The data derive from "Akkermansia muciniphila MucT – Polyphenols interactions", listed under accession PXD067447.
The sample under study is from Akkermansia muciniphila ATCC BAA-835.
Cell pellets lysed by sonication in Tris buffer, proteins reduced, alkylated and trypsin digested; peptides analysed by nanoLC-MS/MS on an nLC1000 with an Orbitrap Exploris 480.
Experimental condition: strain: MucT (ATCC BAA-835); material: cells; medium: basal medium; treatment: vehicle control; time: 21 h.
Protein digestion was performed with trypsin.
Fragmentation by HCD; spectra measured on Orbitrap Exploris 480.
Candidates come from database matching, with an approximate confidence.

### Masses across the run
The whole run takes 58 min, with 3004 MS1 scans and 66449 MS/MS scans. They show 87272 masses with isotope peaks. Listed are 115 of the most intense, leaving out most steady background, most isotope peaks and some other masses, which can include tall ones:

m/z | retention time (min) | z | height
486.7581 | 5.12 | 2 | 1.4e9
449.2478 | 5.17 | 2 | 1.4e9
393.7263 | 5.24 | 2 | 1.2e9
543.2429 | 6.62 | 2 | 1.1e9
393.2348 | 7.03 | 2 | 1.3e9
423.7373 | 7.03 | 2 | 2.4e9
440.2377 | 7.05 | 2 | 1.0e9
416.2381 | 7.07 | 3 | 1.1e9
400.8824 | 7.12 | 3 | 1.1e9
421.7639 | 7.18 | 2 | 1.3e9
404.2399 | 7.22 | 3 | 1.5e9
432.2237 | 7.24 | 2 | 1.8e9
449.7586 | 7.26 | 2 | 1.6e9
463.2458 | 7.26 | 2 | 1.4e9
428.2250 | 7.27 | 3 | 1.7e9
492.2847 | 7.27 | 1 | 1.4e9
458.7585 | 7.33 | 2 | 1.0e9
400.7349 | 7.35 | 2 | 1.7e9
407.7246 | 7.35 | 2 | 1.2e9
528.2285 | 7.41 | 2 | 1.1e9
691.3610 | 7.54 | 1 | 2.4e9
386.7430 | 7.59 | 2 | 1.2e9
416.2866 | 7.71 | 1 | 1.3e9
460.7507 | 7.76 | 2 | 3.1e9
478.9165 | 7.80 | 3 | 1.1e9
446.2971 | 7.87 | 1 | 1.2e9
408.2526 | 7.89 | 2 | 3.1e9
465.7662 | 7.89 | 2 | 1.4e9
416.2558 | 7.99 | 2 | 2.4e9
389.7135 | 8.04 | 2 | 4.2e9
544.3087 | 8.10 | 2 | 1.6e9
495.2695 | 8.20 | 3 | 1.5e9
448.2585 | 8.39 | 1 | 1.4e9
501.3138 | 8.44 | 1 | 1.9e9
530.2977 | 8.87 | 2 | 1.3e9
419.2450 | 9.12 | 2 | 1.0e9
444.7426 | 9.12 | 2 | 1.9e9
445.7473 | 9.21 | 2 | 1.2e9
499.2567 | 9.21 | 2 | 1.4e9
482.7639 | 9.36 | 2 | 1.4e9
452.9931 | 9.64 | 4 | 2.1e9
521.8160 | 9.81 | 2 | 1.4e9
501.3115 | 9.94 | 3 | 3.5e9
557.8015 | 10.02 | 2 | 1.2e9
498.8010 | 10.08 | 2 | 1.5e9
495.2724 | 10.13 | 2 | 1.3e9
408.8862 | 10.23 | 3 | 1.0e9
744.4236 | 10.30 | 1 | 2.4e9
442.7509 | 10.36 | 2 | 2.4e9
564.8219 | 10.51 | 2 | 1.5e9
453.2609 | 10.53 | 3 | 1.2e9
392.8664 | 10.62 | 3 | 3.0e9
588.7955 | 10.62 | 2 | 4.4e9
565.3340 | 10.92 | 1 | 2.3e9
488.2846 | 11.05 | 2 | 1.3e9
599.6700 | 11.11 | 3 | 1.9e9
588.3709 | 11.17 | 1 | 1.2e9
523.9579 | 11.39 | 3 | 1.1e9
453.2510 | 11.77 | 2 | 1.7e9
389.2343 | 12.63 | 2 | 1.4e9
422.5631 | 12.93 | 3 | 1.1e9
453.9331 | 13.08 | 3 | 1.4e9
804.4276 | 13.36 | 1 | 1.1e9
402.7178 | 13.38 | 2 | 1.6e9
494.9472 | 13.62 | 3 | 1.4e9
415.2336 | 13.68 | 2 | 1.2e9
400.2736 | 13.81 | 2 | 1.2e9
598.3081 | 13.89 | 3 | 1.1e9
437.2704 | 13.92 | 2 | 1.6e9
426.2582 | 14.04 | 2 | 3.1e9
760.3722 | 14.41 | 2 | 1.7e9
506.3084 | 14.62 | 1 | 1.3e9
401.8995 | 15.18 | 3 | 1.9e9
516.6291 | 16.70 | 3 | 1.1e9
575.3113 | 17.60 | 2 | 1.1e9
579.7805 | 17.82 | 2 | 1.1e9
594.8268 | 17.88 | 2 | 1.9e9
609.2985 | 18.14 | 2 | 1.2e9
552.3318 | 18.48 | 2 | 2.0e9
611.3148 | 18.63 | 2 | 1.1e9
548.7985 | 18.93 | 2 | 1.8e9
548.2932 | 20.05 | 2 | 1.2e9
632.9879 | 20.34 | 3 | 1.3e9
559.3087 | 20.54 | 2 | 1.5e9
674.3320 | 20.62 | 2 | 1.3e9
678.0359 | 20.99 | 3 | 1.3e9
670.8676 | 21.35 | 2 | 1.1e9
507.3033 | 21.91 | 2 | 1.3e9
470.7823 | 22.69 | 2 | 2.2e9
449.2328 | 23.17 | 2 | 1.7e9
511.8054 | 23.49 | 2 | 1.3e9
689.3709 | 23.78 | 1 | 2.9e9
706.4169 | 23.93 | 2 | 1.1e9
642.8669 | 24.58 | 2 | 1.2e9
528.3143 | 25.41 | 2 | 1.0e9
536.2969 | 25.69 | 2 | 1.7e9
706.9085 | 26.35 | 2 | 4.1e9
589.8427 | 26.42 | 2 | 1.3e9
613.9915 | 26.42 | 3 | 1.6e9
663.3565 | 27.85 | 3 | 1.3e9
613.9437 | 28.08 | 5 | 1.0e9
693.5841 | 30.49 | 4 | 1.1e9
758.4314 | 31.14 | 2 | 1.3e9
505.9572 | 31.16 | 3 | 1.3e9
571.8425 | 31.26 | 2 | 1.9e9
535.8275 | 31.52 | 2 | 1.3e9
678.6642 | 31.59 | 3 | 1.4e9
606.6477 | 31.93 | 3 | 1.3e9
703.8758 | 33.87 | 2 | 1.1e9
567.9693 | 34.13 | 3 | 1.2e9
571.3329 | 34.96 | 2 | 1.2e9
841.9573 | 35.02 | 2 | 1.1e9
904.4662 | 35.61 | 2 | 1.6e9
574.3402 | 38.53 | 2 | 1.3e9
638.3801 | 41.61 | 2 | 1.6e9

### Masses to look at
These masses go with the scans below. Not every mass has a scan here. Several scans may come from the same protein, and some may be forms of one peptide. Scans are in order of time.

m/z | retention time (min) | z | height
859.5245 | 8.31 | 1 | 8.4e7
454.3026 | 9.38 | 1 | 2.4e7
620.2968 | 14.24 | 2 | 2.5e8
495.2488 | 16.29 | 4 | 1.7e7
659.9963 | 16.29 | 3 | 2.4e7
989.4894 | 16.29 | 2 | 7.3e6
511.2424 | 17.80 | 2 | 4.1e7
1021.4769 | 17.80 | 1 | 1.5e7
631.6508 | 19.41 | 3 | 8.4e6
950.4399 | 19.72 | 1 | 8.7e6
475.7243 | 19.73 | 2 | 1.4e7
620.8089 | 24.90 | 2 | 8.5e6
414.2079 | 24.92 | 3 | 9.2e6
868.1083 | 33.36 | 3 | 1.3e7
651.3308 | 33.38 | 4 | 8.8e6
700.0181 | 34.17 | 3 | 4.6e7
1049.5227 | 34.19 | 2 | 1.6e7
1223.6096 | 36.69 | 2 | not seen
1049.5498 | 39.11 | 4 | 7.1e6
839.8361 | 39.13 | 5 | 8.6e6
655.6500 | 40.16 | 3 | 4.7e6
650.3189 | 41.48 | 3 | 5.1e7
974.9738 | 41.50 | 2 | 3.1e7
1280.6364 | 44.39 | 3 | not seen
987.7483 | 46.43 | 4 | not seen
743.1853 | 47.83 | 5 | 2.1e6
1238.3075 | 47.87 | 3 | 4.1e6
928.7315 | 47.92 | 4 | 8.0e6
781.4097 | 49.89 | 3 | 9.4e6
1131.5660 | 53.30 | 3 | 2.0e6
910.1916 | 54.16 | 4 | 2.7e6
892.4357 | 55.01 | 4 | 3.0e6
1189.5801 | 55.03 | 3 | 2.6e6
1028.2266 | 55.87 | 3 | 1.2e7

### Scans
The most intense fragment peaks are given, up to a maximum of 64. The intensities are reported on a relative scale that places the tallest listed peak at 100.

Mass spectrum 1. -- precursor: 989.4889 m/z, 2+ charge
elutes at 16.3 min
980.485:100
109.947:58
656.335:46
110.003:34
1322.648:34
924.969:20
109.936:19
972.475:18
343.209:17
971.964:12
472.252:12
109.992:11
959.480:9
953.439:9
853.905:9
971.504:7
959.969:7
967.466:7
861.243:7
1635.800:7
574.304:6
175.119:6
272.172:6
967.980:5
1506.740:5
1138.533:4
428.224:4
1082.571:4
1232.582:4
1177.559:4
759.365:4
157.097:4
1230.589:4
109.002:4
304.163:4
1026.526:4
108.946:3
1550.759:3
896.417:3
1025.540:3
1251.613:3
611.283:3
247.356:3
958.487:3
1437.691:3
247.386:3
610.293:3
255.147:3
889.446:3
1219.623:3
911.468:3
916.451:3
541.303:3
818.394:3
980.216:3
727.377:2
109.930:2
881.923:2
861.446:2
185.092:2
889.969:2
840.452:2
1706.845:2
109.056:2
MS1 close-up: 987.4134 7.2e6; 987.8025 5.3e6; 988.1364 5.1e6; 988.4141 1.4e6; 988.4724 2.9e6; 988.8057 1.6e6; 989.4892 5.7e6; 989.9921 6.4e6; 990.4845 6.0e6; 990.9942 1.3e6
Marked peaks:
175.119	y1+
272.172	y2+
343.209	y3+
472.252	y4+
759.365	y7+
896.417	y8+
953.439	y9+
1138.533	y11+
1251.613	y12+
1322.648	y13+
1437.691	y14+
1550.759	y15+
1706.845	y16+
889.446	y17++
924.969	y18++
428.224	b4+
541.303	b5+
656.335	b6+
727.377	b7+
840.452	b8+
1025.540	b10+
1082.571	b11+
1219.623	b12+
1506.740	b15+
1635.800	b16+
818.394	b16++
853.905	b17++
255.147	y2-NH3+
916.451	y18-NH3++
980.485	prec-H2O++
Candidate: EAARLDALANGHGTEEAPR - almost certain, 99%
Source protein: oligopeptidase A (Amuc_2167, B2UPU6)

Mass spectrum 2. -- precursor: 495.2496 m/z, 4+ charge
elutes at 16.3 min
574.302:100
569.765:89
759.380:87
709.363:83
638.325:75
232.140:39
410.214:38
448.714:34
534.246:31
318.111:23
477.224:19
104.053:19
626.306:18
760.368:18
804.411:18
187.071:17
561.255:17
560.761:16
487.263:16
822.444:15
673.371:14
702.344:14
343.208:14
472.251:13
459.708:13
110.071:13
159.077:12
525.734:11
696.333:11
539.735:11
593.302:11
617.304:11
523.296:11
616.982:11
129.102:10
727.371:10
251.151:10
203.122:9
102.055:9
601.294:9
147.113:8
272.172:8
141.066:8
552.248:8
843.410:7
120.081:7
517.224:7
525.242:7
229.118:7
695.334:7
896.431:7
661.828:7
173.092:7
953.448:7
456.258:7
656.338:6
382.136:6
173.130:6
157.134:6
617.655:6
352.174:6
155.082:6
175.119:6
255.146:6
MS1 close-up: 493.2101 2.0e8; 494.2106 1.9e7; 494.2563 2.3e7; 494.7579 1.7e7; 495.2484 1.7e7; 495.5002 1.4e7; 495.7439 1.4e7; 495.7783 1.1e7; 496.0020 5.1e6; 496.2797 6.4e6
Same neutral mass as scan 1, at another charge and at about the same time. Shared peaks include that scan's b6+, b7+, y1+, y2+, y3+, y4+, y8+ and y9+.
Marked peaks:
175.119	y1+
272.172	y2+
343.208	y3+
472.251	y4+
601.294	y5+
702.344	y6+
896.431	y8+
448.714	y8++
953.448	y9+
477.224	y9++
534.246	y10++
569.765	y11++
626.306	y12++
661.828	y13++
593.302	y17+++
616.982	y18+++
656.338	b6+
727.371	b7+
255.146	y2-NH3+
525.242	y10-H2O++
525.734	y10-NH3++
560.761	y11-H2O++
561.255	y11-NH3++
617.304	y12-H2O++
410.214	b4-H2O+
523.296	b5-H2O+
638.325	b6-H2O+
709.363	b7-H2O+
822.444	b8-H2O+
102.055	a1+
173.092	a2+
141.066	internal GT-H2O
159.077	internal GT
229.118	internal LD
456.258	internal ARLD
110.071	immonium H
Candidate: EAARLDALANGHGTEEAPR - almost certain, 99%
Source protein: oligopeptidase A (Amuc_2167, B2UPU6)
Looks chimeric with: GEMVPAMQK [z=2] - y1+ 147.113, b2+ 187.071, b3+ 318.111, y5+ 574.302, y6+ 673.371, y7+ 804.411

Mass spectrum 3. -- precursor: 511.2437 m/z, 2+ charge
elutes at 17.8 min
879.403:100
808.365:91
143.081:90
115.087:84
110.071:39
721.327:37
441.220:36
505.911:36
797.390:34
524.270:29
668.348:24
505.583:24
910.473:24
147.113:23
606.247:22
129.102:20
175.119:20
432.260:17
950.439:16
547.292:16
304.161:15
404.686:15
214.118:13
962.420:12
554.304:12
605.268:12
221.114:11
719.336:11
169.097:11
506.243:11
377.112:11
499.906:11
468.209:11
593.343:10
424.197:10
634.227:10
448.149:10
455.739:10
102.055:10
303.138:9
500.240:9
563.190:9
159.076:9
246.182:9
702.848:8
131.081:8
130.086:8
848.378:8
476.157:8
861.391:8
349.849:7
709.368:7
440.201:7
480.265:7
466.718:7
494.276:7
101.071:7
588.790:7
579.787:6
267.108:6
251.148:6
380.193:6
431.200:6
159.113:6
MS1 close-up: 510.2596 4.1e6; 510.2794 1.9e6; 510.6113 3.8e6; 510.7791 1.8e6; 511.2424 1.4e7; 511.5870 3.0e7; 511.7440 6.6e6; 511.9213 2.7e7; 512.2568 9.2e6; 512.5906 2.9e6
Marked peaks:
147.113	y1+
246.182	y2+
432.260	y3+
547.292	y4+
721.327	y5+
808.365	y6+
404.686	y6++
879.403	y7+
440.201	y7++
950.439	y8+
143.081	b2+
214.118	b3+
129.102	y1-H2O+
130.086	y1-NH3+
861.391	y7-H2O+
431.200	y7-H2O++
466.718	y8-H2O++
115.087	a2+
131.081	internal AS-CO
159.076	internal AS
377.112	internal SC(+71.04)D
448.149	internal ASC(+71.04)D
476.157	internal C(+71.04)DW
563.190	internal SC(+71.04)DW
Candidate: AAASC(+71.04)DWVK - highly likely, 90%
Source protein: oligopeptidase A (Amuc_2167, B2UPU6)

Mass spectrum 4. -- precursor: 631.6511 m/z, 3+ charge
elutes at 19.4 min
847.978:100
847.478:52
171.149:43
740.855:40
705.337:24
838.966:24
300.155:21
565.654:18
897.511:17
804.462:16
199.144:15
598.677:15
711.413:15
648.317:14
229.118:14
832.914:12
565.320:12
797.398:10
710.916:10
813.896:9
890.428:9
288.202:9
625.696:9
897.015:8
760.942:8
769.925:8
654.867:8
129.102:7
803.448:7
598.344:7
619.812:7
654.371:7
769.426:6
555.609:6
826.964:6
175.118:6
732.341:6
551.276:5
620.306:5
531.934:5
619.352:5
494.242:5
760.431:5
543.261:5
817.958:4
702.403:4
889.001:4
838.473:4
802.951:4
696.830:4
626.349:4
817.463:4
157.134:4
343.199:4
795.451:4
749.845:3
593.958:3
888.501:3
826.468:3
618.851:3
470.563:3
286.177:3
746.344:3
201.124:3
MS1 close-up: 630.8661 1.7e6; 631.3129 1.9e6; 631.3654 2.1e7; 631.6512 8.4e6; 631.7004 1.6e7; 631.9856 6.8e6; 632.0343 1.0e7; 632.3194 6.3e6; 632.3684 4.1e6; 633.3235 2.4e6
Marked peaks:
175.118	y1+
343.199	y5++
551.276	y9++
619.812	y10++
648.317	y11++
705.337	y12++
740.855	y13++
797.398	y14++
531.934	y14+++
832.914	y15++
555.609	y15+++
890.428	y16++
593.958	y16+++
229.118	b2+
300.155	b3+
696.830	y12-NH3++
732.341	y13-NH3++
201.124	a2+
Candidate: LDALANGHGTEEAPRWR - almost certain, 99%
Source protein: oligopeptidase A (Amuc_2167, B2UPU6)

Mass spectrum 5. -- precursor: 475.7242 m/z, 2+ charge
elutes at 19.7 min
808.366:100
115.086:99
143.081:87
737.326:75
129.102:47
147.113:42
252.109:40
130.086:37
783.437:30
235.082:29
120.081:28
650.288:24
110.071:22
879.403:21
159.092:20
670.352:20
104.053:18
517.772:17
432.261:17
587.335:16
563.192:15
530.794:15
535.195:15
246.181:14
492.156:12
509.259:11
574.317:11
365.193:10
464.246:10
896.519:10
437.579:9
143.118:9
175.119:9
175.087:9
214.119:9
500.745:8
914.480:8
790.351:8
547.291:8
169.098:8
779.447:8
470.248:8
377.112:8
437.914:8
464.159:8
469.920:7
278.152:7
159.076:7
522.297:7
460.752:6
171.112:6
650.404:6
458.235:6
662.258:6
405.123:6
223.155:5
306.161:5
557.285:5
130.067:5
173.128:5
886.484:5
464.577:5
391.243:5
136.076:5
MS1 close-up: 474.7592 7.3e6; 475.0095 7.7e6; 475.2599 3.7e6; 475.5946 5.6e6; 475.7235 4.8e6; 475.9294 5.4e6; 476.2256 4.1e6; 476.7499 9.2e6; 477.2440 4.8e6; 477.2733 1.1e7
Relative to scan 3, the neutral mass is about 71.04 Da lighter. Shared peaks include that scan's b2+, b3+, y1+, y2+, y3+ and y4+. Moved by the same mass: that scan's y6+ to 737.326, y7+ to 808.366, y8+ to 879.403.
Marked peaks:
147.113	y1+
246.181	y2+
432.261	y3+
547.291	y4+
737.326	y6+
808.366	y7+
879.403	y8+
143.081	b2+
214.119	b3+
129.102	y1-H2O+
130.086	y1-NH3+
790.351	y7-H2O+
115.086	a2+
159.076	internal AS
377.112	internal ASCD
405.123	internal CDW
492.156	internal SCDW
159.092	immonium W
Candidate: AAASCDWVK - almost certain, 99%
Source protein: oligopeptidase A (Amuc_2167, B2UPU6)

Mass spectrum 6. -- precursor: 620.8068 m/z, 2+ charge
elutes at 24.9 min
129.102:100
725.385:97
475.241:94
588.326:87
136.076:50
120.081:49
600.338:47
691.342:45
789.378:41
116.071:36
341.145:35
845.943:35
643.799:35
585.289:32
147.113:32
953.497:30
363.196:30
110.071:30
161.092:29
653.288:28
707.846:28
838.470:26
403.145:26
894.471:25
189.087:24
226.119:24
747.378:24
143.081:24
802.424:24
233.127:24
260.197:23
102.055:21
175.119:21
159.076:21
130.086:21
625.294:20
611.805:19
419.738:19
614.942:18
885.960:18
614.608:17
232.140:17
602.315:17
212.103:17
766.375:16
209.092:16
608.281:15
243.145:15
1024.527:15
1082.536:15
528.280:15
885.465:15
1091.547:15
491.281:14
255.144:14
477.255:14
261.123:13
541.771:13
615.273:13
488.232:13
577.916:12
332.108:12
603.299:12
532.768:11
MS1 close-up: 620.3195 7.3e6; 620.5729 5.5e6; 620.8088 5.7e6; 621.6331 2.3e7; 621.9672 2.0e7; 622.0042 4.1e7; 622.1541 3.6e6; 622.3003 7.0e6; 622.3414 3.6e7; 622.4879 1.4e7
Marked peaks:
175.119	y1+
232.140	y2+
475.241	y4+
588.326	y5+
725.385	y6+
363.196	y6++
838.470	y7+
419.738	y7++
953.497	y8+
477.255	y8++
1082.536	y9+
541.771	y9++
585.289	y10++
159.076	b2+
403.145	b4+
653.288	b6+
766.375	b7+
532.768	y9-H2O++
625.294	a6+
611.805	prec-H2O++
332.108	internal SED
102.055	immonium E
110.071	immonium H
Candidate: ASEDLHLGWGR - almost certain, 99%
Source protein: oligopeptidase A (Amuc_2167, B2UPU6)

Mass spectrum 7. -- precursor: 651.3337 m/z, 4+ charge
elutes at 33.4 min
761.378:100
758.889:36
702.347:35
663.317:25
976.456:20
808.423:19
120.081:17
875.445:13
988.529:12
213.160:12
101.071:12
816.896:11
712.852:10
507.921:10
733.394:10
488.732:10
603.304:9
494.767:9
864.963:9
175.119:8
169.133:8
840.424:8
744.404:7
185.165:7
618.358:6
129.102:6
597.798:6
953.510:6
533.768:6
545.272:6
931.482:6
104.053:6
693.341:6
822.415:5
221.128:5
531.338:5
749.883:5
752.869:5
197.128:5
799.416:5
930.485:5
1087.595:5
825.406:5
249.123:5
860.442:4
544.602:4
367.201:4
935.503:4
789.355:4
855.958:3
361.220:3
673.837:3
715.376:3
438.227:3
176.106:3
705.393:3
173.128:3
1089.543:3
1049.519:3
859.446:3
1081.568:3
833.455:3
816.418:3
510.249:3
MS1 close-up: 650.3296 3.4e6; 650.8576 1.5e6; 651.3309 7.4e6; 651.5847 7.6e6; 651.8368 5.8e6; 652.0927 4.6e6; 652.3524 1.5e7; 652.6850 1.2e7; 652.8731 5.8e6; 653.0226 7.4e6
Marked peaks:
175.119	y1+
531.338	y4+
733.394	y6+
367.201	y6++
533.768	y9++
597.798	y10++
663.317	y11++
712.852	y12++
761.378	y13++
507.921	y13+++
825.406	y14++
1049.519	y18++
249.123	b2+
840.424	b7+
953.510	b8+
1081.568	b9+
752.869	y13-NH3++
816.896	y14-NH3++
822.415	b7-H2O+
935.503	b8-H2O+
221.128	a2+
169.133	internal PV-CO
197.128	internal PV
101.071	immonium Q
104.053	immonium M
120.081	immonium F
Candidate: FTQKFTSLQPVMQFADSDSLRR - almost certain, 99%
Source protein: oligopeptidase A (Amuc_2167, B2UPU6)
Looks chimeric with: LDRVPYMLVLGQREAEDGTVSVR [z=4] - y3+ 361.220, y6+ 618.358, b6+ 744.404, b7+ 875.445, b8+ 988.529, b9+ 1087.595

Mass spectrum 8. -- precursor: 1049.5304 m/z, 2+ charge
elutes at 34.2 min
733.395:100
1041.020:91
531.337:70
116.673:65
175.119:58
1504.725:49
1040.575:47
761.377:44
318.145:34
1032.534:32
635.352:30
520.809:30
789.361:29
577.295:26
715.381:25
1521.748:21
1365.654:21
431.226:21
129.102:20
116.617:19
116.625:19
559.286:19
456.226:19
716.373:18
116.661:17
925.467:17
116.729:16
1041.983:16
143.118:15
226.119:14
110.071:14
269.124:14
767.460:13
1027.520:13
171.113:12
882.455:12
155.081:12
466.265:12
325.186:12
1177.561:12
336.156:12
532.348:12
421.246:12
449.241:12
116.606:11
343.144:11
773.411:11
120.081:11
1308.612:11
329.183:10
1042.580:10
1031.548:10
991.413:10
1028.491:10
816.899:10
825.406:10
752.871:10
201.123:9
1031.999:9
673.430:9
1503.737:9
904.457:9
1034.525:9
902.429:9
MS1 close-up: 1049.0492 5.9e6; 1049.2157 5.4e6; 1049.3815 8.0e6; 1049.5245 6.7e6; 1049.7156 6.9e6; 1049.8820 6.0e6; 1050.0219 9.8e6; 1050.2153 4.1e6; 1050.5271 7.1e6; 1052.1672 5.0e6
Relative to scan 7, this peptide measures about 504.26 Da lighter. The peaks in common include that scan's y1+, y4+, y6+, y13++ and y14++. Moved by the same mass: scan 7's b7+ to 336.156 (b3+ here), b8+ to 449.241 (b4+ here), b9+ to 577.295 (b5+ here).
Marked peaks:
175.119	y1+
531.337	y4+
733.395	y6+
1521.748	y13+
761.377	y13++
825.406	y14++
925.467	y16++
336.156	b3+
449.241	b4+
577.295	b5+
773.411	b7+
904.457	b8+
1365.654	b12+
715.381	y6-H2O+
716.373	y6-NH3+
902.429	y8-NH3+
1177.561	y10-NH3+
1308.612	y11-NH3+
1503.737	y13-H2O+
1504.725	y13-NH3+
752.871	y13-NH3++
816.899	y14-NH3++
318.145	b3-H2O+
431.226	b4-H2O+
559.286	b5-H2O+
421.246	a4+
1041.020	prec-NH3++
201.123	internal SL
226.119	internal QP
325.186	internal QPV
329.183	internal SLQ
456.226	internal QPVM
120.081	immonium F
Candidate: FTSLQPVMQFADSDSLRR - highly likely, 90%
Source protein: oligopeptidase A (Amuc_2167, B2UPU6)

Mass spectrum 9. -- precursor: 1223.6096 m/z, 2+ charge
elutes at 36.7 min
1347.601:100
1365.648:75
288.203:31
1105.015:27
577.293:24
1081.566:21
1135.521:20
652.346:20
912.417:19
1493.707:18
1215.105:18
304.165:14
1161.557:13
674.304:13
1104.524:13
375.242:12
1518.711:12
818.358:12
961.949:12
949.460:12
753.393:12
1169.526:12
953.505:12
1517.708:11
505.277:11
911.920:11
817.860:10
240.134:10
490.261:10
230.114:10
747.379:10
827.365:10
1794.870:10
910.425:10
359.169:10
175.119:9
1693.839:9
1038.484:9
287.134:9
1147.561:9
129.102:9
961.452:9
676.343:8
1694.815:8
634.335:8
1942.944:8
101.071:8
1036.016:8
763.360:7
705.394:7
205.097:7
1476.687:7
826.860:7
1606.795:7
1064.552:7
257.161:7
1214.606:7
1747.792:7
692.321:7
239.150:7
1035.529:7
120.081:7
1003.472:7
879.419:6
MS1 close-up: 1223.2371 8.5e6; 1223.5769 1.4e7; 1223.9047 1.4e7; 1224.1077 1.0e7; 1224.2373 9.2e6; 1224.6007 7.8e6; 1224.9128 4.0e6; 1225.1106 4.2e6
Relative to scan 7, the neutral mass is about 156.10 Da lighter. The peaks in common include scan 7's b8+, b9+ and y1+. Moved by the same mass: that scan's y6+ to 577.293 (y5+ here).
Marked peaks:
175.119	y1+
288.203	y2+
490.261	y4+
577.293	y5+
692.321	y6+
763.360	y7+
910.425	y8+
1038.484	y9+
1169.526	y10+
1365.648	y12+
1493.707	y13+
1606.795	y14+
1693.839	y15+
1794.870	y16+
1035.529	y18++
505.277	b4+
652.346	b5+
753.393	b6+
953.505	b8+
1081.566	b9+
674.304	y6-H2O+
1476.687	y13-NH3+
359.169	b3-H2O+
634.335	b5-H2O+
1064.552	b9-NH3+
1214.606	prec-H2O++
1215.105	prec-NH3++
230.114	internal TQ
257.161	internal QK
101.071	immonium Q
120.081	immonium F
Candidate: FTQKFTSLQPVMQFADSDSLR - almost certain, 99%
Source protein: oligopeptidase A (Amuc_2167, B2UPU6)
Looks chimeric with: FGVASSDKSHVDDYGSIGVTQGIPDGEAMAWSDLR [z=3] - b2+ 205.097, b3+ 304.165, y5+ 676.343, y6+ 747.379, b9+ 879.419, y8+ 949.460, y10+ 1135.521, y12+ 1347.601, y14+ 1517.708

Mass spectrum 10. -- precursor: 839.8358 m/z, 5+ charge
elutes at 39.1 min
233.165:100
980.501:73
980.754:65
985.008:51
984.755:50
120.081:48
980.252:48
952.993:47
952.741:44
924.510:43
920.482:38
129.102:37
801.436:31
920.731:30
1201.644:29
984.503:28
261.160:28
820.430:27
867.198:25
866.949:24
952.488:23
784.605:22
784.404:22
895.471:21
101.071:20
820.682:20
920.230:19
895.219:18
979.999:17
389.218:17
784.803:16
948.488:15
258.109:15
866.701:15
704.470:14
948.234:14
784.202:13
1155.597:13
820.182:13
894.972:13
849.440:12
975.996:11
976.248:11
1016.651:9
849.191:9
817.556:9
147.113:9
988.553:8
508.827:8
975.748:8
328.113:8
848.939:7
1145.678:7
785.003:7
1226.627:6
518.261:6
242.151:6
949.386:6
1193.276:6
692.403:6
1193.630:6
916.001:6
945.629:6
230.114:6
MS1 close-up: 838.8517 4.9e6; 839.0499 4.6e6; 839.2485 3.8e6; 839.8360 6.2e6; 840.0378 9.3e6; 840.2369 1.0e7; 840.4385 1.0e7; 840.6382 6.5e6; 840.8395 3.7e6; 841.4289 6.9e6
Marked peaks:
147.113	y1+
704.470	y6+
817.556	y7+
1016.651	y9+
508.827	y9++
1145.678	y10+
924.510	y16++
988.553	y17++
692.403	y18+++
1201.644	y21++
801.436	y21+++
1226.627	y33+++
261.160	b2+
389.218	b3+
518.261	b4+
129.102	y1-H2O+
916.001	y16-NH3++
233.165	a2+
328.113	internal PDD
101.071	immonium Q
120.081	immonium F
Candidate: FIQETLADFRESGADLPDDVKPEYAEIEAQLSLKTKK - highly likely, 90%
Source protein: oligopeptidase A (Amuc_2167, B2UPU6)

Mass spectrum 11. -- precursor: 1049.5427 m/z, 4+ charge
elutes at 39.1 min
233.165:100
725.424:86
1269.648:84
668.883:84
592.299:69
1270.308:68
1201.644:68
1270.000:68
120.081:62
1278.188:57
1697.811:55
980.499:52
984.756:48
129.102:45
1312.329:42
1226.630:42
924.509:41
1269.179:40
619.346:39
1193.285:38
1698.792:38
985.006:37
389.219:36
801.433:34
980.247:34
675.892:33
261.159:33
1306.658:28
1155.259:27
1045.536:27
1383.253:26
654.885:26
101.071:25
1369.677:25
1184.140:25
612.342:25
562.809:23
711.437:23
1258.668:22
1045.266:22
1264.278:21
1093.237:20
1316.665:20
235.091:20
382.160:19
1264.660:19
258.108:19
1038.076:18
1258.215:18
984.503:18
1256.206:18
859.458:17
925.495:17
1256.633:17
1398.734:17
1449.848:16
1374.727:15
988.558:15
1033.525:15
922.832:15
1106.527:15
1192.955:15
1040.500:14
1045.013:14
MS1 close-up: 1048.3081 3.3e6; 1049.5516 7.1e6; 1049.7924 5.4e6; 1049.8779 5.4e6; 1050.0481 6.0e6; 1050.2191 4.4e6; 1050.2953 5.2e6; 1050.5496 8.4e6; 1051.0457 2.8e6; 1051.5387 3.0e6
The same neutral mass as scan 10, at another charge and at about the same time. Shared peaks include that scan's b2+, b3+, y16++, y17++, y21++, y21+++ and y33+++.
Marked peaks:
924.509	y16++
988.558	y17++
1201.644	y21++
801.433	y21+++
1093.237	y29+++
1155.259	y31+++
1192.955	y32+++
1226.630	y33+++
1269.648	y34+++
1312.329	y35+++
984.503	y35++++
261.159	b2+
389.219	b3+
129.102	y1-H2O+
233.165	a2+
101.071	immonium Q
120.081	immonium F
984.756	y35++++ 13C
985.006	y35++++ 13C2
1193.285	y32+++ 13C
Candidate: FIQETLADFRESGADLPDDVKPEYAEIEAQLSLKTKK - highly likely, 90%
Source protein: oligopeptidase A (Amuc_2167, B2UPU6)
Looks chimeric with: RPENEGKTIVVLLPDTGDRYLSTPLFTD [z=3] - y2+ 235.091, y3+ 382.160, y5+ 592.299, b13+ 1449.848, y15+ 1697.811

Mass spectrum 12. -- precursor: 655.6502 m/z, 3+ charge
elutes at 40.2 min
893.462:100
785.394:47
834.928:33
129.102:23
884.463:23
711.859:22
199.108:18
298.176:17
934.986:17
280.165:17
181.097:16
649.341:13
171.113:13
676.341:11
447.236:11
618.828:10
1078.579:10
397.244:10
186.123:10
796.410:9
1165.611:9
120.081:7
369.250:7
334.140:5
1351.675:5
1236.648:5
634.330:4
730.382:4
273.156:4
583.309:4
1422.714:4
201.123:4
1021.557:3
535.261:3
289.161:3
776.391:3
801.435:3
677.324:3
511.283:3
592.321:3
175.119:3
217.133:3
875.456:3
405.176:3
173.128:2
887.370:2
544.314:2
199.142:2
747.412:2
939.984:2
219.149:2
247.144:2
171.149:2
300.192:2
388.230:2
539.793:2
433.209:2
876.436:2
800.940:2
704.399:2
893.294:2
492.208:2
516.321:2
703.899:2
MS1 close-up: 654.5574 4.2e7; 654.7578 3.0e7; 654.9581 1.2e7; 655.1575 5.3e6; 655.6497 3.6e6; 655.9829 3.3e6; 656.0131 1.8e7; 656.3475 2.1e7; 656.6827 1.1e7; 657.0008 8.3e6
Marked peaks:
175.119	y1+
535.261	y4+
634.330	y5+
747.412	y6+
1078.579	y9+
539.793	y9++
887.370	b7+
730.382	y6-NH3+
120.081	immonium F
Candidate: M(+15.99)NHPYLDPSFLVSWSR - highly likely, 90%
Source protein: oligopeptidase A (Amuc_2167, B2UPU6)

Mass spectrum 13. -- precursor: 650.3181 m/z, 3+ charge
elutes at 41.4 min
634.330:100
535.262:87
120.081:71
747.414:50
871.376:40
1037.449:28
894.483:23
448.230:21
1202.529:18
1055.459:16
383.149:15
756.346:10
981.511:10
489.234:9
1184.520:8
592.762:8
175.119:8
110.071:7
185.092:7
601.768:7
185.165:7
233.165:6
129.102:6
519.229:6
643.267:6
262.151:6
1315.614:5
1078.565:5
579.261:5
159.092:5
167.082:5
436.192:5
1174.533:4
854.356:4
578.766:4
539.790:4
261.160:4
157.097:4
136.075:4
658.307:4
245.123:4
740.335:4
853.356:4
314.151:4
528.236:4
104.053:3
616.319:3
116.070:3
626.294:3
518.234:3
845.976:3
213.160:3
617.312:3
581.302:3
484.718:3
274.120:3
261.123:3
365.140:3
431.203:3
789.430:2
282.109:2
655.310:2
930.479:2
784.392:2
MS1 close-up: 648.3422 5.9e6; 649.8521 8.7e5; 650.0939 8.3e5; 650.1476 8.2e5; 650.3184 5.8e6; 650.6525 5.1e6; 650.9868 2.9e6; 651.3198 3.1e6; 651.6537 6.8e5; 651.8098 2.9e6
Compared with scan 12, the neutral mass is about 16.00 Da lighter. Recurring here: that scan's y1+, y4+, y5+, y6+, y9+ and y9++. Shifted by that mass: that scan's b7+ to 871.376.
Marked peaks:
175.119	y1+
262.151	y2+
448.230	y3+
535.262	y4+
634.330	y5+
747.414	y6+
894.483	y7+
981.511	y8+
1078.565	y9+
539.790	y9++
383.149	b3+
643.267	b5+
756.346	b6+
871.376	b7+
436.192	b7++
484.718	b8++
1055.459	b9+
528.236	b9++
1202.529	b10+
601.768	b10++
1315.614	b11+
658.307	b11++
245.123	y2-NH3+
431.203	y3-NH3+
518.234	y4-NH3+
616.319	y5-H2O+
365.140	b3-H2O+
854.356	b7-NH3+
1037.449	b9-H2O+
519.229	b9-H2O++
1184.520	b10-H2O+
592.762	b10-H2O++
1174.533	a10+
157.097	internal PS-CO
167.082	internal PS-H2O
185.092	internal PS
185.165	internal LV-CO
213.160	internal LV
233.165	internal FL-CO
261.123	internal PY
261.160	internal FL
274.120	internal SW
489.234	internal PYLD
104.053	immonium M
110.071	immonium H
120.081	immonium F
136.075	immonium Y
159.092	immonium W
Candidate: MNHPYLDPSFLVSWSR - almost certain, 99%
Source protein: oligopeptidase A (Amuc_2167, B2UPU6)

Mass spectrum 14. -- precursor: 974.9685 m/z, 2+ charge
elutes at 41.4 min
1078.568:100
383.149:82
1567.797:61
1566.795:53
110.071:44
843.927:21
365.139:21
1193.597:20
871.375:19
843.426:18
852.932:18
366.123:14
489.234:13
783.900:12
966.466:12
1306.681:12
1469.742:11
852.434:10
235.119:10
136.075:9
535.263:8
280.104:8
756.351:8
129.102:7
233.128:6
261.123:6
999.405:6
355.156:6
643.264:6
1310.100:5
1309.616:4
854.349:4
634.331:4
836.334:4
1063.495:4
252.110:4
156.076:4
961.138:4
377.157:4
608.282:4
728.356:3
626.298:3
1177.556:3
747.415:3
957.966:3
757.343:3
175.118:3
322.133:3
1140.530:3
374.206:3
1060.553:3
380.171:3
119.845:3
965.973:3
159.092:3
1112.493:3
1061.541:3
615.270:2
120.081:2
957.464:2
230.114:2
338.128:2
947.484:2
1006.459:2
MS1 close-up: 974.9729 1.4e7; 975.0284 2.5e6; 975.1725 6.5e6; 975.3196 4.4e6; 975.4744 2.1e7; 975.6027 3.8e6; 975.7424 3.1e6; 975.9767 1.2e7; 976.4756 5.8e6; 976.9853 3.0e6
Same neutral mass as scan 13, in a different charge state and at about the same time. Recurring here: that scan's b5+, b6+, b7+, y1+, y4+, y5+, y6+ and y9+.
Marked peaks:
175.118	y1+
535.263	y4+
634.331	y5+
747.415	y6+
1078.568	y9+
1193.597	y10+
1306.681	y11+
1469.742	y12+
1566.795	y13+
783.900	y13++
852.434	y14++
383.149	b3+
643.264	b5+
756.351	b6+
871.375	b7+
1060.553	y9-H2O+
1061.541	y9-NH3+
843.426	y14-H2O++
365.139	b3-H2O+
366.123	b3-NH3+
854.349	b7-NH3+
355.156	a3+
615.270	a5+
728.356	a6+
965.973	prec-H2O++
966.466	prec-NH3++
233.128	internal PY-CO
235.119	internal HP
252.110	internal NH
261.123	internal PY
374.206	internal PYL
489.234	internal PYLD
110.071	immonium H
120.081	immonium F
136.075	immonium Y
159.092	immonium W
843.927	y14-H2O++ 13C
852.932	y14++ 13C
1567.797	y13+ 13C
Candidate: MNHPYLDPSFLVSWSR - highly likely, 90%
Source protein: oligopeptidase A (Amuc_2167, B2UPU6)

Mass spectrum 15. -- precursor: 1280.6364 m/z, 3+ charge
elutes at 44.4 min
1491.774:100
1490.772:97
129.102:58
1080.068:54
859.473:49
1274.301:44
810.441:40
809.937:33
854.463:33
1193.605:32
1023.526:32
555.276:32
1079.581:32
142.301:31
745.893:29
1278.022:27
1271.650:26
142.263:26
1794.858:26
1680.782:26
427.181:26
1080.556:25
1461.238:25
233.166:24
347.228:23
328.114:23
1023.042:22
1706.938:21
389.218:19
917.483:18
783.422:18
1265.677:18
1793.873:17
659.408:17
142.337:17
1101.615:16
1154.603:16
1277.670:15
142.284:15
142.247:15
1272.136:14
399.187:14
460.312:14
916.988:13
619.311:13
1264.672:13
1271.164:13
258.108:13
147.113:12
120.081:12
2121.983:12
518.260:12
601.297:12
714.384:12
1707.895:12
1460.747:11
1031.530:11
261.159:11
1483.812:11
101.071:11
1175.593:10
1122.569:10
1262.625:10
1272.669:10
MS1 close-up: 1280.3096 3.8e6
Marked peaks:
147.113	y1+
347.228	y3+
460.312	y4+
659.408	y6+
1101.615	y10+
1264.672	y11+
1490.772	y13+
745.893	y13++
809.937	y14++
859.473	y15++
916.988	y16++
1079.581	y19++
1460.747	y26++
261.159	b2+
389.218	b3+
518.260	b4+
619.311	b5+
1680.782	b15+
1793.873	b16+
129.102	y1-H2O+
601.297	b5-H2O+
714.384	b6-H2O+
233.166	a2+
1274.301	prec-NH3+++
328.114	internal PDD
427.181	internal PDDV
555.276	internal PDDVK
101.071	immonium Q
120.081	immonium F
810.441	y14++ 13C
917.483	y16++ 13C
1265.677	y11+ 13C
1461.238	y26++ 13C
1491.774	y13+ 13C
Candidate: FIQETLADFRESGADLPDDVKPEYAEIEAQLSLK selected as M+2 - almost certain, 99%
Source protein: oligopeptidase A (Amuc_2167, B2UPU6)

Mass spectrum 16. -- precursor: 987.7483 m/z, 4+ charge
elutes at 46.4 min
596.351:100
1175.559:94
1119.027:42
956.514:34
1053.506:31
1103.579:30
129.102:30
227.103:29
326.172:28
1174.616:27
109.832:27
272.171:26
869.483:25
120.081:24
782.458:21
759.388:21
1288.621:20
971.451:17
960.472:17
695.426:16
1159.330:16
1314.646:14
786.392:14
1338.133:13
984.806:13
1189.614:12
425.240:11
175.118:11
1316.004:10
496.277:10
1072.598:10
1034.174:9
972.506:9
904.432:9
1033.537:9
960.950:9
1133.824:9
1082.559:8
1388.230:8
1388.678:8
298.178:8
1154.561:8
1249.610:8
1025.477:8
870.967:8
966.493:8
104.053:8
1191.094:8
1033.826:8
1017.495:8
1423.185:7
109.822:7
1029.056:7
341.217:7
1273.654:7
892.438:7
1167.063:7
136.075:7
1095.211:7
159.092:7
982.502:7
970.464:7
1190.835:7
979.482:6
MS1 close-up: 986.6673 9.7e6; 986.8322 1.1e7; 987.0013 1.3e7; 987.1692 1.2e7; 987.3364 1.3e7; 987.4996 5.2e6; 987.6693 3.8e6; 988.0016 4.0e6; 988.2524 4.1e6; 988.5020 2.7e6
Marked peaks:
175.118	y1+
272.171	y2+
596.351	y5+
695.426	y6+
782.458	y7+
869.483	y8+
956.514	y9+
1103.579	y10+
1174.616	y11+
1189.614	y33+++
1025.477	b9+
960.472	b17++
1053.506	b19++
1119.027	b20++
1175.559	b21++
1288.621	b23++
1338.133	b24++
892.438	b24+++
1423.185	b26++
1167.063	b21-NH3++
227.103	internal EP
326.172	internal PEV
425.240	internal PEVV
496.277	internal PEVVA
104.053	immonium M
120.081	immonium F
Candidate: IMHLDSVNDEPAQREAIGEMLPEVVAFSSSVPLNPR - highly likely, 90%
Source protein: oligopeptidase A (Amuc_2167, B2UPU6)

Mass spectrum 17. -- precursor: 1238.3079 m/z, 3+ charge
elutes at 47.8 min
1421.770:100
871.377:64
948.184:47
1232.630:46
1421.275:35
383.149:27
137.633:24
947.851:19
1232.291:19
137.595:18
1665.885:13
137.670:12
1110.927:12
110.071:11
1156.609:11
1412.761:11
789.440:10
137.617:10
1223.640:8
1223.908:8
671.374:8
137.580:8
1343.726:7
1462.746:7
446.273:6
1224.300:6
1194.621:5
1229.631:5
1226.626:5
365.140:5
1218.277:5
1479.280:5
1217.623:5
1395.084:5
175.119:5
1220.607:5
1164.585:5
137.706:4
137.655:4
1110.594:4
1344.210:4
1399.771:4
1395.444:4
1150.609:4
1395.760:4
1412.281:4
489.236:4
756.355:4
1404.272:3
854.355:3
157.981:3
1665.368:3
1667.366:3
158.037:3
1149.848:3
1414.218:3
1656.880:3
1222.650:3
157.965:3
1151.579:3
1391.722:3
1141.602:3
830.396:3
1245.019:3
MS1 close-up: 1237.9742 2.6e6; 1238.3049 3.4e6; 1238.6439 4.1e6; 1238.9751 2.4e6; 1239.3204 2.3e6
Marked peaks:
175.119	y1+
446.273	y4+
789.440	y7+
671.374	y12++
1421.275	y25++
1665.368	y29++
1110.594	y29+++
383.149	b3+
756.355	b6+
871.377	b7+
1412.281	y25-H2O++
1412.761	y25-NH3++
1656.880	y29-NH3++
365.140	b3-H2O+
854.355	b7-NH3+
1232.291	prec-NH3+++
489.236	internal PYLD
110.071	immonium H
1110.927	y29+++ 13C
1232.630	prec-NH3+++ 13C
1421.770	y25++ 13C
Candidate: MNHPYLDPSFLVSWSRLTPEAIRPDITEAISR selected as M+1 - less likely, 35%
Source protein: oligopeptidase A (Amuc_2167, B2UPU6), if the peptide is right

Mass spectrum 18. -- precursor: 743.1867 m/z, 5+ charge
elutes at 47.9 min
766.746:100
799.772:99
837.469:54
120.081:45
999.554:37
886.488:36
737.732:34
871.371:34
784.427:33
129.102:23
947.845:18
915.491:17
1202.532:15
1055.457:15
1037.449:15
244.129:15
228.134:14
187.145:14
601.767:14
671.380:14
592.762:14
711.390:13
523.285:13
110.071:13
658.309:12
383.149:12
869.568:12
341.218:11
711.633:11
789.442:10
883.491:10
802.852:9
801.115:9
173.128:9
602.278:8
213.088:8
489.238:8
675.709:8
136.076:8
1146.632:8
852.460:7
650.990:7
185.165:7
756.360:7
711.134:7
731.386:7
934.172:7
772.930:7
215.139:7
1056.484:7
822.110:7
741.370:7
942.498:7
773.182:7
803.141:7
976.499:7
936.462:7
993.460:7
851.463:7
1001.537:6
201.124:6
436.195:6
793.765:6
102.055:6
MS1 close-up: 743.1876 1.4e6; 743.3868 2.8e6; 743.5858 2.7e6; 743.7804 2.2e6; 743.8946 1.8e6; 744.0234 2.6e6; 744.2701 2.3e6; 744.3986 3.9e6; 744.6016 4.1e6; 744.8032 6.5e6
Compared with scan 13, the neutral mass is about 1762.96 Da heavier. The peaks in common include that scan's b3+, b6+, b7+, b7++, b9+, b10+, b10++ and b11++.
Marked peaks:
789.442	y7+
1001.537	y9+
671.380	y12++
784.427	y14++
523.285	y14+++
675.709	y18+++
737.732	y19+++
766.746	y20+++
799.772	y21+++
837.469	y22+++
886.488	y23+++
915.491	y24+++
947.845	y25+++
383.149	b3+
756.360	b6+
871.371	b7+
436.195	b7++
1055.457	b9+
1202.532	b10+
601.767	b10++
658.309	b11++
1037.449	b9-H2O+
592.762	b10-H2O++
173.128	internal IS-CO
187.145	internal LT-CO
201.124	internal IS
213.088	internal DP
215.139	internal LT
489.238	internal PYLD
102.055	immonium E
110.071	immonium H
120.081	immonium F
136.076	immonium Y
Candidate: MNHPYLDPSFLVSWSRLTPEAIRPDITEAISR - highly likely, 90%
Source protein: oligopeptidase A (Amuc_2167, B2UPU6)

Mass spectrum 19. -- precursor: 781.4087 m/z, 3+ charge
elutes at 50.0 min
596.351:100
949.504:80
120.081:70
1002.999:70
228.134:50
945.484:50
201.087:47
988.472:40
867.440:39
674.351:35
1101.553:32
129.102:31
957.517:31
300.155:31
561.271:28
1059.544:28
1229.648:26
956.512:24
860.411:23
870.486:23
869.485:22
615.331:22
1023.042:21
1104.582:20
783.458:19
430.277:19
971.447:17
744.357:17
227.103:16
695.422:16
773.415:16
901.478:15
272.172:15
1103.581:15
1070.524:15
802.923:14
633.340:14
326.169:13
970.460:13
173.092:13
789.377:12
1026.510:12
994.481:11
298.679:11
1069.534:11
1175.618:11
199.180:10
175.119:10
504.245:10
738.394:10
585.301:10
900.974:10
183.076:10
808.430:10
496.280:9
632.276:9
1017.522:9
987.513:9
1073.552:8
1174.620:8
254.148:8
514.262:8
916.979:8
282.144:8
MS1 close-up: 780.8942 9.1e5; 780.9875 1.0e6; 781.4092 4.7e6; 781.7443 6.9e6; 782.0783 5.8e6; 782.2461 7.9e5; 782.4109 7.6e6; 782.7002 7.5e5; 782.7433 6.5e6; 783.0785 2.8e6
Against scan 16, this peptide measures about 1605.76 Da lighter. Shared peaks include that scan's y1+, y2+, y5+, y6+, y8+, y9+, y10+ and y11+.
Marked peaks:
175.119	y1+
272.172	y2+
596.351	y5+
298.679	y5++
695.422	y6+
869.485	y8+
956.512	y9+
1103.581	y10+
1174.620	y11+
738.394	y21+++
201.087	b2+
744.357	b7+
970.460	b9+
183.076	b2-H2O+
173.092	a2+
282.144	internal IGE-H2O
300.155	internal IGE
326.169	internal PEV
496.280	internal PEVVA
120.081	immonium F
870.486	y8+ 13C
1104.582	y10+ 13C
1175.618	y11+ 13C
Candidate: EAIGEMLPEVVAFSSSVPLNPR - almost certain, 99%
Source protein: oligopeptidase A (Amuc_2167, B2UPU6)

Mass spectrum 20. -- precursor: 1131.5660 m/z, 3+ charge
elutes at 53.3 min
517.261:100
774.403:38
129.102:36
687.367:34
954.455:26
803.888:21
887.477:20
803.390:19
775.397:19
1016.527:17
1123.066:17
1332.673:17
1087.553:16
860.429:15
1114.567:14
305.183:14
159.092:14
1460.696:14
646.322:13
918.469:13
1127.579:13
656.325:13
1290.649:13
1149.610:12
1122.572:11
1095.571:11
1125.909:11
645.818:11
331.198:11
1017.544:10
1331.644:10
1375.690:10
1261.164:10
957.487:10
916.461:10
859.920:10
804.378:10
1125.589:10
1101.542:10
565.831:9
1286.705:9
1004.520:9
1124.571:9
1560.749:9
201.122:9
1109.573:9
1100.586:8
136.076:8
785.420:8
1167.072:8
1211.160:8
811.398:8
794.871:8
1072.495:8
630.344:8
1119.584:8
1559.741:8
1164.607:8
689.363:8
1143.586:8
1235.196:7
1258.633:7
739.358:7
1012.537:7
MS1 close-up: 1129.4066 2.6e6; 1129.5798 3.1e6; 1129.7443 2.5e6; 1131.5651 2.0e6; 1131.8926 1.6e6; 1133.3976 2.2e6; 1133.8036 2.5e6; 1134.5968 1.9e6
Marked peaks:
305.183	y3+
517.261	y5+
630.344	y6+
687.367	y7+
774.403	y8+
887.477	y9+
1016.527	y10+
1087.553	y11+
1331.644	y13+
1460.696	y14+
1559.741	y15+
689.363	b6+
1004.520	b9+
1290.649	b12+
645.818	b12++
803.390	b14++
859.920	b15++
916.461	b16++
129.102	y1-H2O+
201.122	y2-NH3+
785.420	b7-NH3+
794.871	b14-NH3++
957.487	b17-NH3++
159.092	immonium W
646.322	b12++ 13C
803.888	b14++ 13C
860.429	b15++ 13C
1560.749	y15+ 13C
Candidate: KFAENVLDSTNAWELIVEDEAELSGLPDSAK selected as M+2 - almost certain, 99%
Source protein: oligopeptidase A (Amuc_2167, B2UPU6)

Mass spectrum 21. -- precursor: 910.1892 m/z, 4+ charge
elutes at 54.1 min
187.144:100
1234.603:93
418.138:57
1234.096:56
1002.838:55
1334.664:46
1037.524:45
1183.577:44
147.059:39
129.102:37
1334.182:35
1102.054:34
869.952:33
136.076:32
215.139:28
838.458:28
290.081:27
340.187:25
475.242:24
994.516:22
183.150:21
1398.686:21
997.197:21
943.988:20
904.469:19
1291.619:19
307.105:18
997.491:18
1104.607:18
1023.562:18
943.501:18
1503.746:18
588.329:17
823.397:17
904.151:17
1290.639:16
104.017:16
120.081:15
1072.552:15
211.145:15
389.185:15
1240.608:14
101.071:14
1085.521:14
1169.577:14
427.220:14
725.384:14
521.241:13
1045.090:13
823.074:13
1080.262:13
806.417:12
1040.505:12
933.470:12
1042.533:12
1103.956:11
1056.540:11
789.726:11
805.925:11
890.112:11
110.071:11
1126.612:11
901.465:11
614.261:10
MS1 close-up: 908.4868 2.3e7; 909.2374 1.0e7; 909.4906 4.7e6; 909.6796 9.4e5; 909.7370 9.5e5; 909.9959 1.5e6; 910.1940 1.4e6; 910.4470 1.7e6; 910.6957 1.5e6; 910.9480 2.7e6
Against scan 6, this peptide measures about 2397.13 Da heavier. Shared peaks include that scan's y4+, y5+, y6+ and y7+.
Marked peaks:
475.242	y4+
588.329	y5+
725.384	y6+
838.458	y7+
1169.577	y10+
1240.608	y11+
805.925	y14++
869.952	y16++
1037.524	y19++
1102.054	y20++
1183.577	y21++
1234.096	y22++
823.074	y22+++
1290.639	y23++
1334.182	y24++
1398.686	y25++
1503.746	y27++
1002.838	y27+++
215.139	b2+
389.185	b3+
614.261	b5-H2O+
187.144	a2+
183.150	internal PL-CO
211.145	internal PL
290.081	internal C(+71.04)D
340.187	internal PLE
418.138	internal C(+71.04)DQ
427.220	internal PLES
101.071	immonium Q
110.071	immonium H
120.081	immonium F
136.076	immonium Y
1234.603	y22++ 13C
Candidate: TIC(+71.04)DQPLESLTYESTFGALEKASEDLHLGWGR - highly likely, 90%
Source protein: oligopeptidase A (Amuc_2167, B2UPU6)

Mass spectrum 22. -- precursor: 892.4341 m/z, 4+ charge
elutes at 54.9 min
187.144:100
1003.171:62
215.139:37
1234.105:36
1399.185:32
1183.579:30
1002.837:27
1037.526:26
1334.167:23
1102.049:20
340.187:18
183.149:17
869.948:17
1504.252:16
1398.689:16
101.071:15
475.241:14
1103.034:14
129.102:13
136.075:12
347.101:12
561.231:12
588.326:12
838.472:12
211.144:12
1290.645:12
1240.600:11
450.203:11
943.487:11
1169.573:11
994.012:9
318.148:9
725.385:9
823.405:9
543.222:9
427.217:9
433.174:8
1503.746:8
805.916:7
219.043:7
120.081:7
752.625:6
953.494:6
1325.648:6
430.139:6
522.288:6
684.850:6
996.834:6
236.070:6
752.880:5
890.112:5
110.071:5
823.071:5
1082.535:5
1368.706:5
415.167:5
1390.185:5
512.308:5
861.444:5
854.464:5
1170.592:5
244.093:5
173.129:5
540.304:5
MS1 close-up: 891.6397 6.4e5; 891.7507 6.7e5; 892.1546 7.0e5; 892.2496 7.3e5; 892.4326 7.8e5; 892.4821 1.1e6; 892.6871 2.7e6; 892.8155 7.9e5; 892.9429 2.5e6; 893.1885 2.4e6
Against scan 21, this peptide measures about 71.02 Da lighter. The peaks in common include that scan's y21++, y22++, y22+++, y23++, y24++, y25++, y27++ and y27+++.
Marked peaks:
475.241	y4+
588.326	y5+
725.385	y6+
838.472	y7+
953.494	y8+
1082.535	y9+
1169.573	y10+
1240.600	y11+
1368.706	y12+
684.850	y12++
805.916	y14++
869.948	y16++
943.487	y17++
994.012	y18++
1037.526	y19++
1102.049	y20++
1183.579	y21++
1234.105	y22++
823.071	y22+++
1290.645	y23++
1334.167	y24++
1398.689	y25++
1503.746	y27++
1002.837	y27+++
215.139	b2+
318.148	b3+
433.174	b4+
561.231	b5+
861.444	y16-NH3++
1325.648	y24-NH3++
1390.185	y25-NH3++
415.167	b4-H2O+
543.222	b5-H2O+
187.144	a2+
183.149	internal PL-CO
211.144	internal PL
219.043	internal CD
244.093	internal DQ
340.187	internal PLE
347.101	internal CDQ
427.217	internal PLES
540.304	internal PLESL
101.071	immonium Q
110.071	immonium H
120.081	immonium F
136.075	immonium Y
823.405	y22+++ 13C
1003.171	y27+++ 13C
1399.185	y25++ 13C
1504.252	y27++ 13C
Candidate: TICDQPLESLTYESTFGALEKASEDLHLGWGR - almost certain, 99%
Source protein: oligopeptidase A (Amuc_2167, B2UPU6)

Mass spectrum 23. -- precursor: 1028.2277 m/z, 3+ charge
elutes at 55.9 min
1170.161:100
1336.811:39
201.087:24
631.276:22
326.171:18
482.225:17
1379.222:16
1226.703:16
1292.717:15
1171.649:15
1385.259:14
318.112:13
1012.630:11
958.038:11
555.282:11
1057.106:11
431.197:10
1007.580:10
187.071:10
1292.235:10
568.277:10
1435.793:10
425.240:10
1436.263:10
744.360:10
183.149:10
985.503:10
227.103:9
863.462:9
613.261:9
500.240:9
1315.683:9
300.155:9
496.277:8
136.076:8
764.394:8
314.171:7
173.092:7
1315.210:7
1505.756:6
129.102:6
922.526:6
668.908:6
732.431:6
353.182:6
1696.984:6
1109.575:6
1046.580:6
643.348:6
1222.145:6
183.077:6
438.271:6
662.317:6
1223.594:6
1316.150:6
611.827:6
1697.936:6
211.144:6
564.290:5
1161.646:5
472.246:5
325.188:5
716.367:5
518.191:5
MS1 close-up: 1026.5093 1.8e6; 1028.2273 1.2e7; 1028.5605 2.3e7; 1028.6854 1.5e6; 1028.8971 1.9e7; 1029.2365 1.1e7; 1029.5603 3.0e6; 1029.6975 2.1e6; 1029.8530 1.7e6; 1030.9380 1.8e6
Compared with scan 19, this peptide measures about 740.46 Da heavier. Shared peaks include scan 19's b2+ and b7+. Shifted by that mass, divided by the ion's charge: that scan's y2+ to 1012.630 (y8+ here), y5+ to 1336.811 (y11+ here), y5++ to 668.908 (y11++ here), y9+ to 1696.984 (y15+ here).
Marked peaks:
1012.630	y8+
1336.811	y11+
668.908	y11++
1696.984	y15+
922.526	y16++
958.038	y17++
1007.580	y18++
1057.106	y19++
1170.161	y21++
1226.703	y22++
1385.259	y25++
201.087	b2+
314.171	b3+
500.240	b5+
631.276	b6+
744.360	b7+
129.102	y1-H2O+
1161.646	y21-NH3++
183.077	b2-H2O+
353.182	b4-H2O+
482.225	b5-H2O+
613.261	b6-H2O+
173.092	a2+
716.367	a7+
183.149	internal LP-CO
187.071	internal GE
211.144	internal LP
227.103	internal PE
300.155	internal IGE
318.112	internal GEM
325.188	internal PLN
326.171	internal PEV
425.240	internal PEVV
431.197	internal IGEM
496.277	internal PEVVA
643.348	internal PEVVAF
Candidate: EAIGEMLPEVVAFSSSVPLNPRLWTVLK - highly likely, 90%
Source protein: oligopeptidase A (Amuc_2167, B2UPU6)

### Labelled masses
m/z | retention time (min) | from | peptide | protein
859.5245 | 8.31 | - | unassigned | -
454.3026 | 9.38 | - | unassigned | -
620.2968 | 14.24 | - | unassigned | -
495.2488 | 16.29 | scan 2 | EAARLDALANGHGTEEAPR | oligopeptidase A (B2UPU6)
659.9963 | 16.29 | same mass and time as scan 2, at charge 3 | EAARLDALANGHGTEEAPR | oligopeptidase A (B2UPU6)
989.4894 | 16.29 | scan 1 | EAARLDALANGHGTEEAPR | oligopeptidase A (B2UPU6)
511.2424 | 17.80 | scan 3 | AAASC(+71.04)DWVK | oligopeptidase A (B2UPU6)
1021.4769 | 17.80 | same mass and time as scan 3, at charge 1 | AAASC(+71.04)DWVK | oligopeptidase A (B2UPU6)
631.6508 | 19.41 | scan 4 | LDALANGHGTEEAPRWR | oligopeptidase A (B2UPU6)
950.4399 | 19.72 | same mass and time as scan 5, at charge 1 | AAASCDWVK | oligopeptidase A (B2UPU6)
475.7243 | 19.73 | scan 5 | AAASCDWVK | oligopeptidase A (B2UPU6)
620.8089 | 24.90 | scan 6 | ASEDLHLGWGR | oligopeptidase A (B2UPU6)
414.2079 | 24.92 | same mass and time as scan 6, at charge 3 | ASEDLHLGWGR | oligopeptidase A (B2UPU6)
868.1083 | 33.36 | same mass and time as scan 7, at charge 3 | FTQKFTSLQPVMQFADSDSLRR | oligopeptidase A (B2UPU6)
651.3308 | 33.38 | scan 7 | FTQKFTSLQPVMQFADSDSLRR | oligopeptidase A (B2UPU6)
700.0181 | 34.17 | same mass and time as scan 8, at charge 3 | FTSLQPVMQFADSDSLRR | oligopeptidase A (B2UPU6)
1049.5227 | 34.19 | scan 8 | FTSLQPVMQFADSDSLRR | oligopeptidase A (B2UPU6)
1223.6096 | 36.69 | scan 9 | FTQKFTSLQPVMQFADSDSLR | oligopeptidase A (B2UPU6)
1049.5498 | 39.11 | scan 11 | FIQETLADFRESGADLPDDVKPEYAEIEAQLSLKTKK | oligopeptidase A (B2UPU6)
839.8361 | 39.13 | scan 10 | FIQETLADFRESGADLPDDVKPEYAEIEAQLSLKTKK | oligopeptidase A (B2UPU6)
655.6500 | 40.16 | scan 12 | M(+15.99)NHPYLDPSFLVSWSR | oligopeptidase A (B2UPU6)
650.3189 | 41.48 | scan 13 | MNHPYLDPSFLVSWSR | oligopeptidase A (B2UPU6)
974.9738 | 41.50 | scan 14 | MNHPYLDPSFLVSWSR | oligopeptidase A (B2UPU6)
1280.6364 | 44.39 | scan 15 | FIQETLADFRESGADLPDDVKPEYAEIEAQLSLK selected as M+2 | oligopeptidase A (B2UPU6)
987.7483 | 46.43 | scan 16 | IMHLDSVNDEPAQREAIGEMLPEVVAFSSSVPLNPR | oligopeptidase A (B2UPU6)
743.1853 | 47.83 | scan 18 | MNHPYLDPSFLVSWSRLTPEAIRPDITEAISR | oligopeptidase A (B2UPU6)
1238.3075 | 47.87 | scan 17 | MNHPYLDPSFLVSWSRLTPEAIRPDITEAISR selected as M+1 (only a guess) | oligopeptidase A (B2UPU6), if the peptide is right
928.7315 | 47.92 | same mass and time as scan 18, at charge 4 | MNHPYLDPSFLVSWSRLTPEAIRPDITEAISR | oligopeptidase A (B2UPU6)
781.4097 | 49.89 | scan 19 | EAIGEMLPEVVAFSSSVPLNPR | oligopeptidase A (B2UPU6)
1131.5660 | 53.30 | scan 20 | KFAENVLDSTNAWELIVEDEAELSGLPDSAK selected as M+2 | oligopeptidase A (B2UPU6)
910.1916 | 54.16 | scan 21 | TIC(+71.04)DQPLESLTYESTFGALEKASEDLHLGWGR | oligopeptidase A (B2UPU6)
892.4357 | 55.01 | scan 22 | TICDQPLESLTYESTFGALEKASEDLHLGWGR | oligopeptidase A (B2UPU6)
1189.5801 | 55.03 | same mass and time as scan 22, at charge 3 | TICDQPLESLTYESTFGALEKASEDLHLGWGR | oligopeptidase A (B2UPU6)
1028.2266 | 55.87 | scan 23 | EAIGEMLPEVVAFSSSVPLNPRLWTVLK | oligopeptidase A (B2UPU6)

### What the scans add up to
- Scans 1, 2, 3, 4, 5, 6, 7, 8, 9, 10, 11, 12, 13, 14, 15, 16, 18, 19, 20, 21, 22 and 23: 16 peptides of oligopeptidase A (Amuc_2167, B2UPU6). These scans cover residues 1-32, 39-121 and 130-239 of its 700 residues. Scan 17 may belong here too.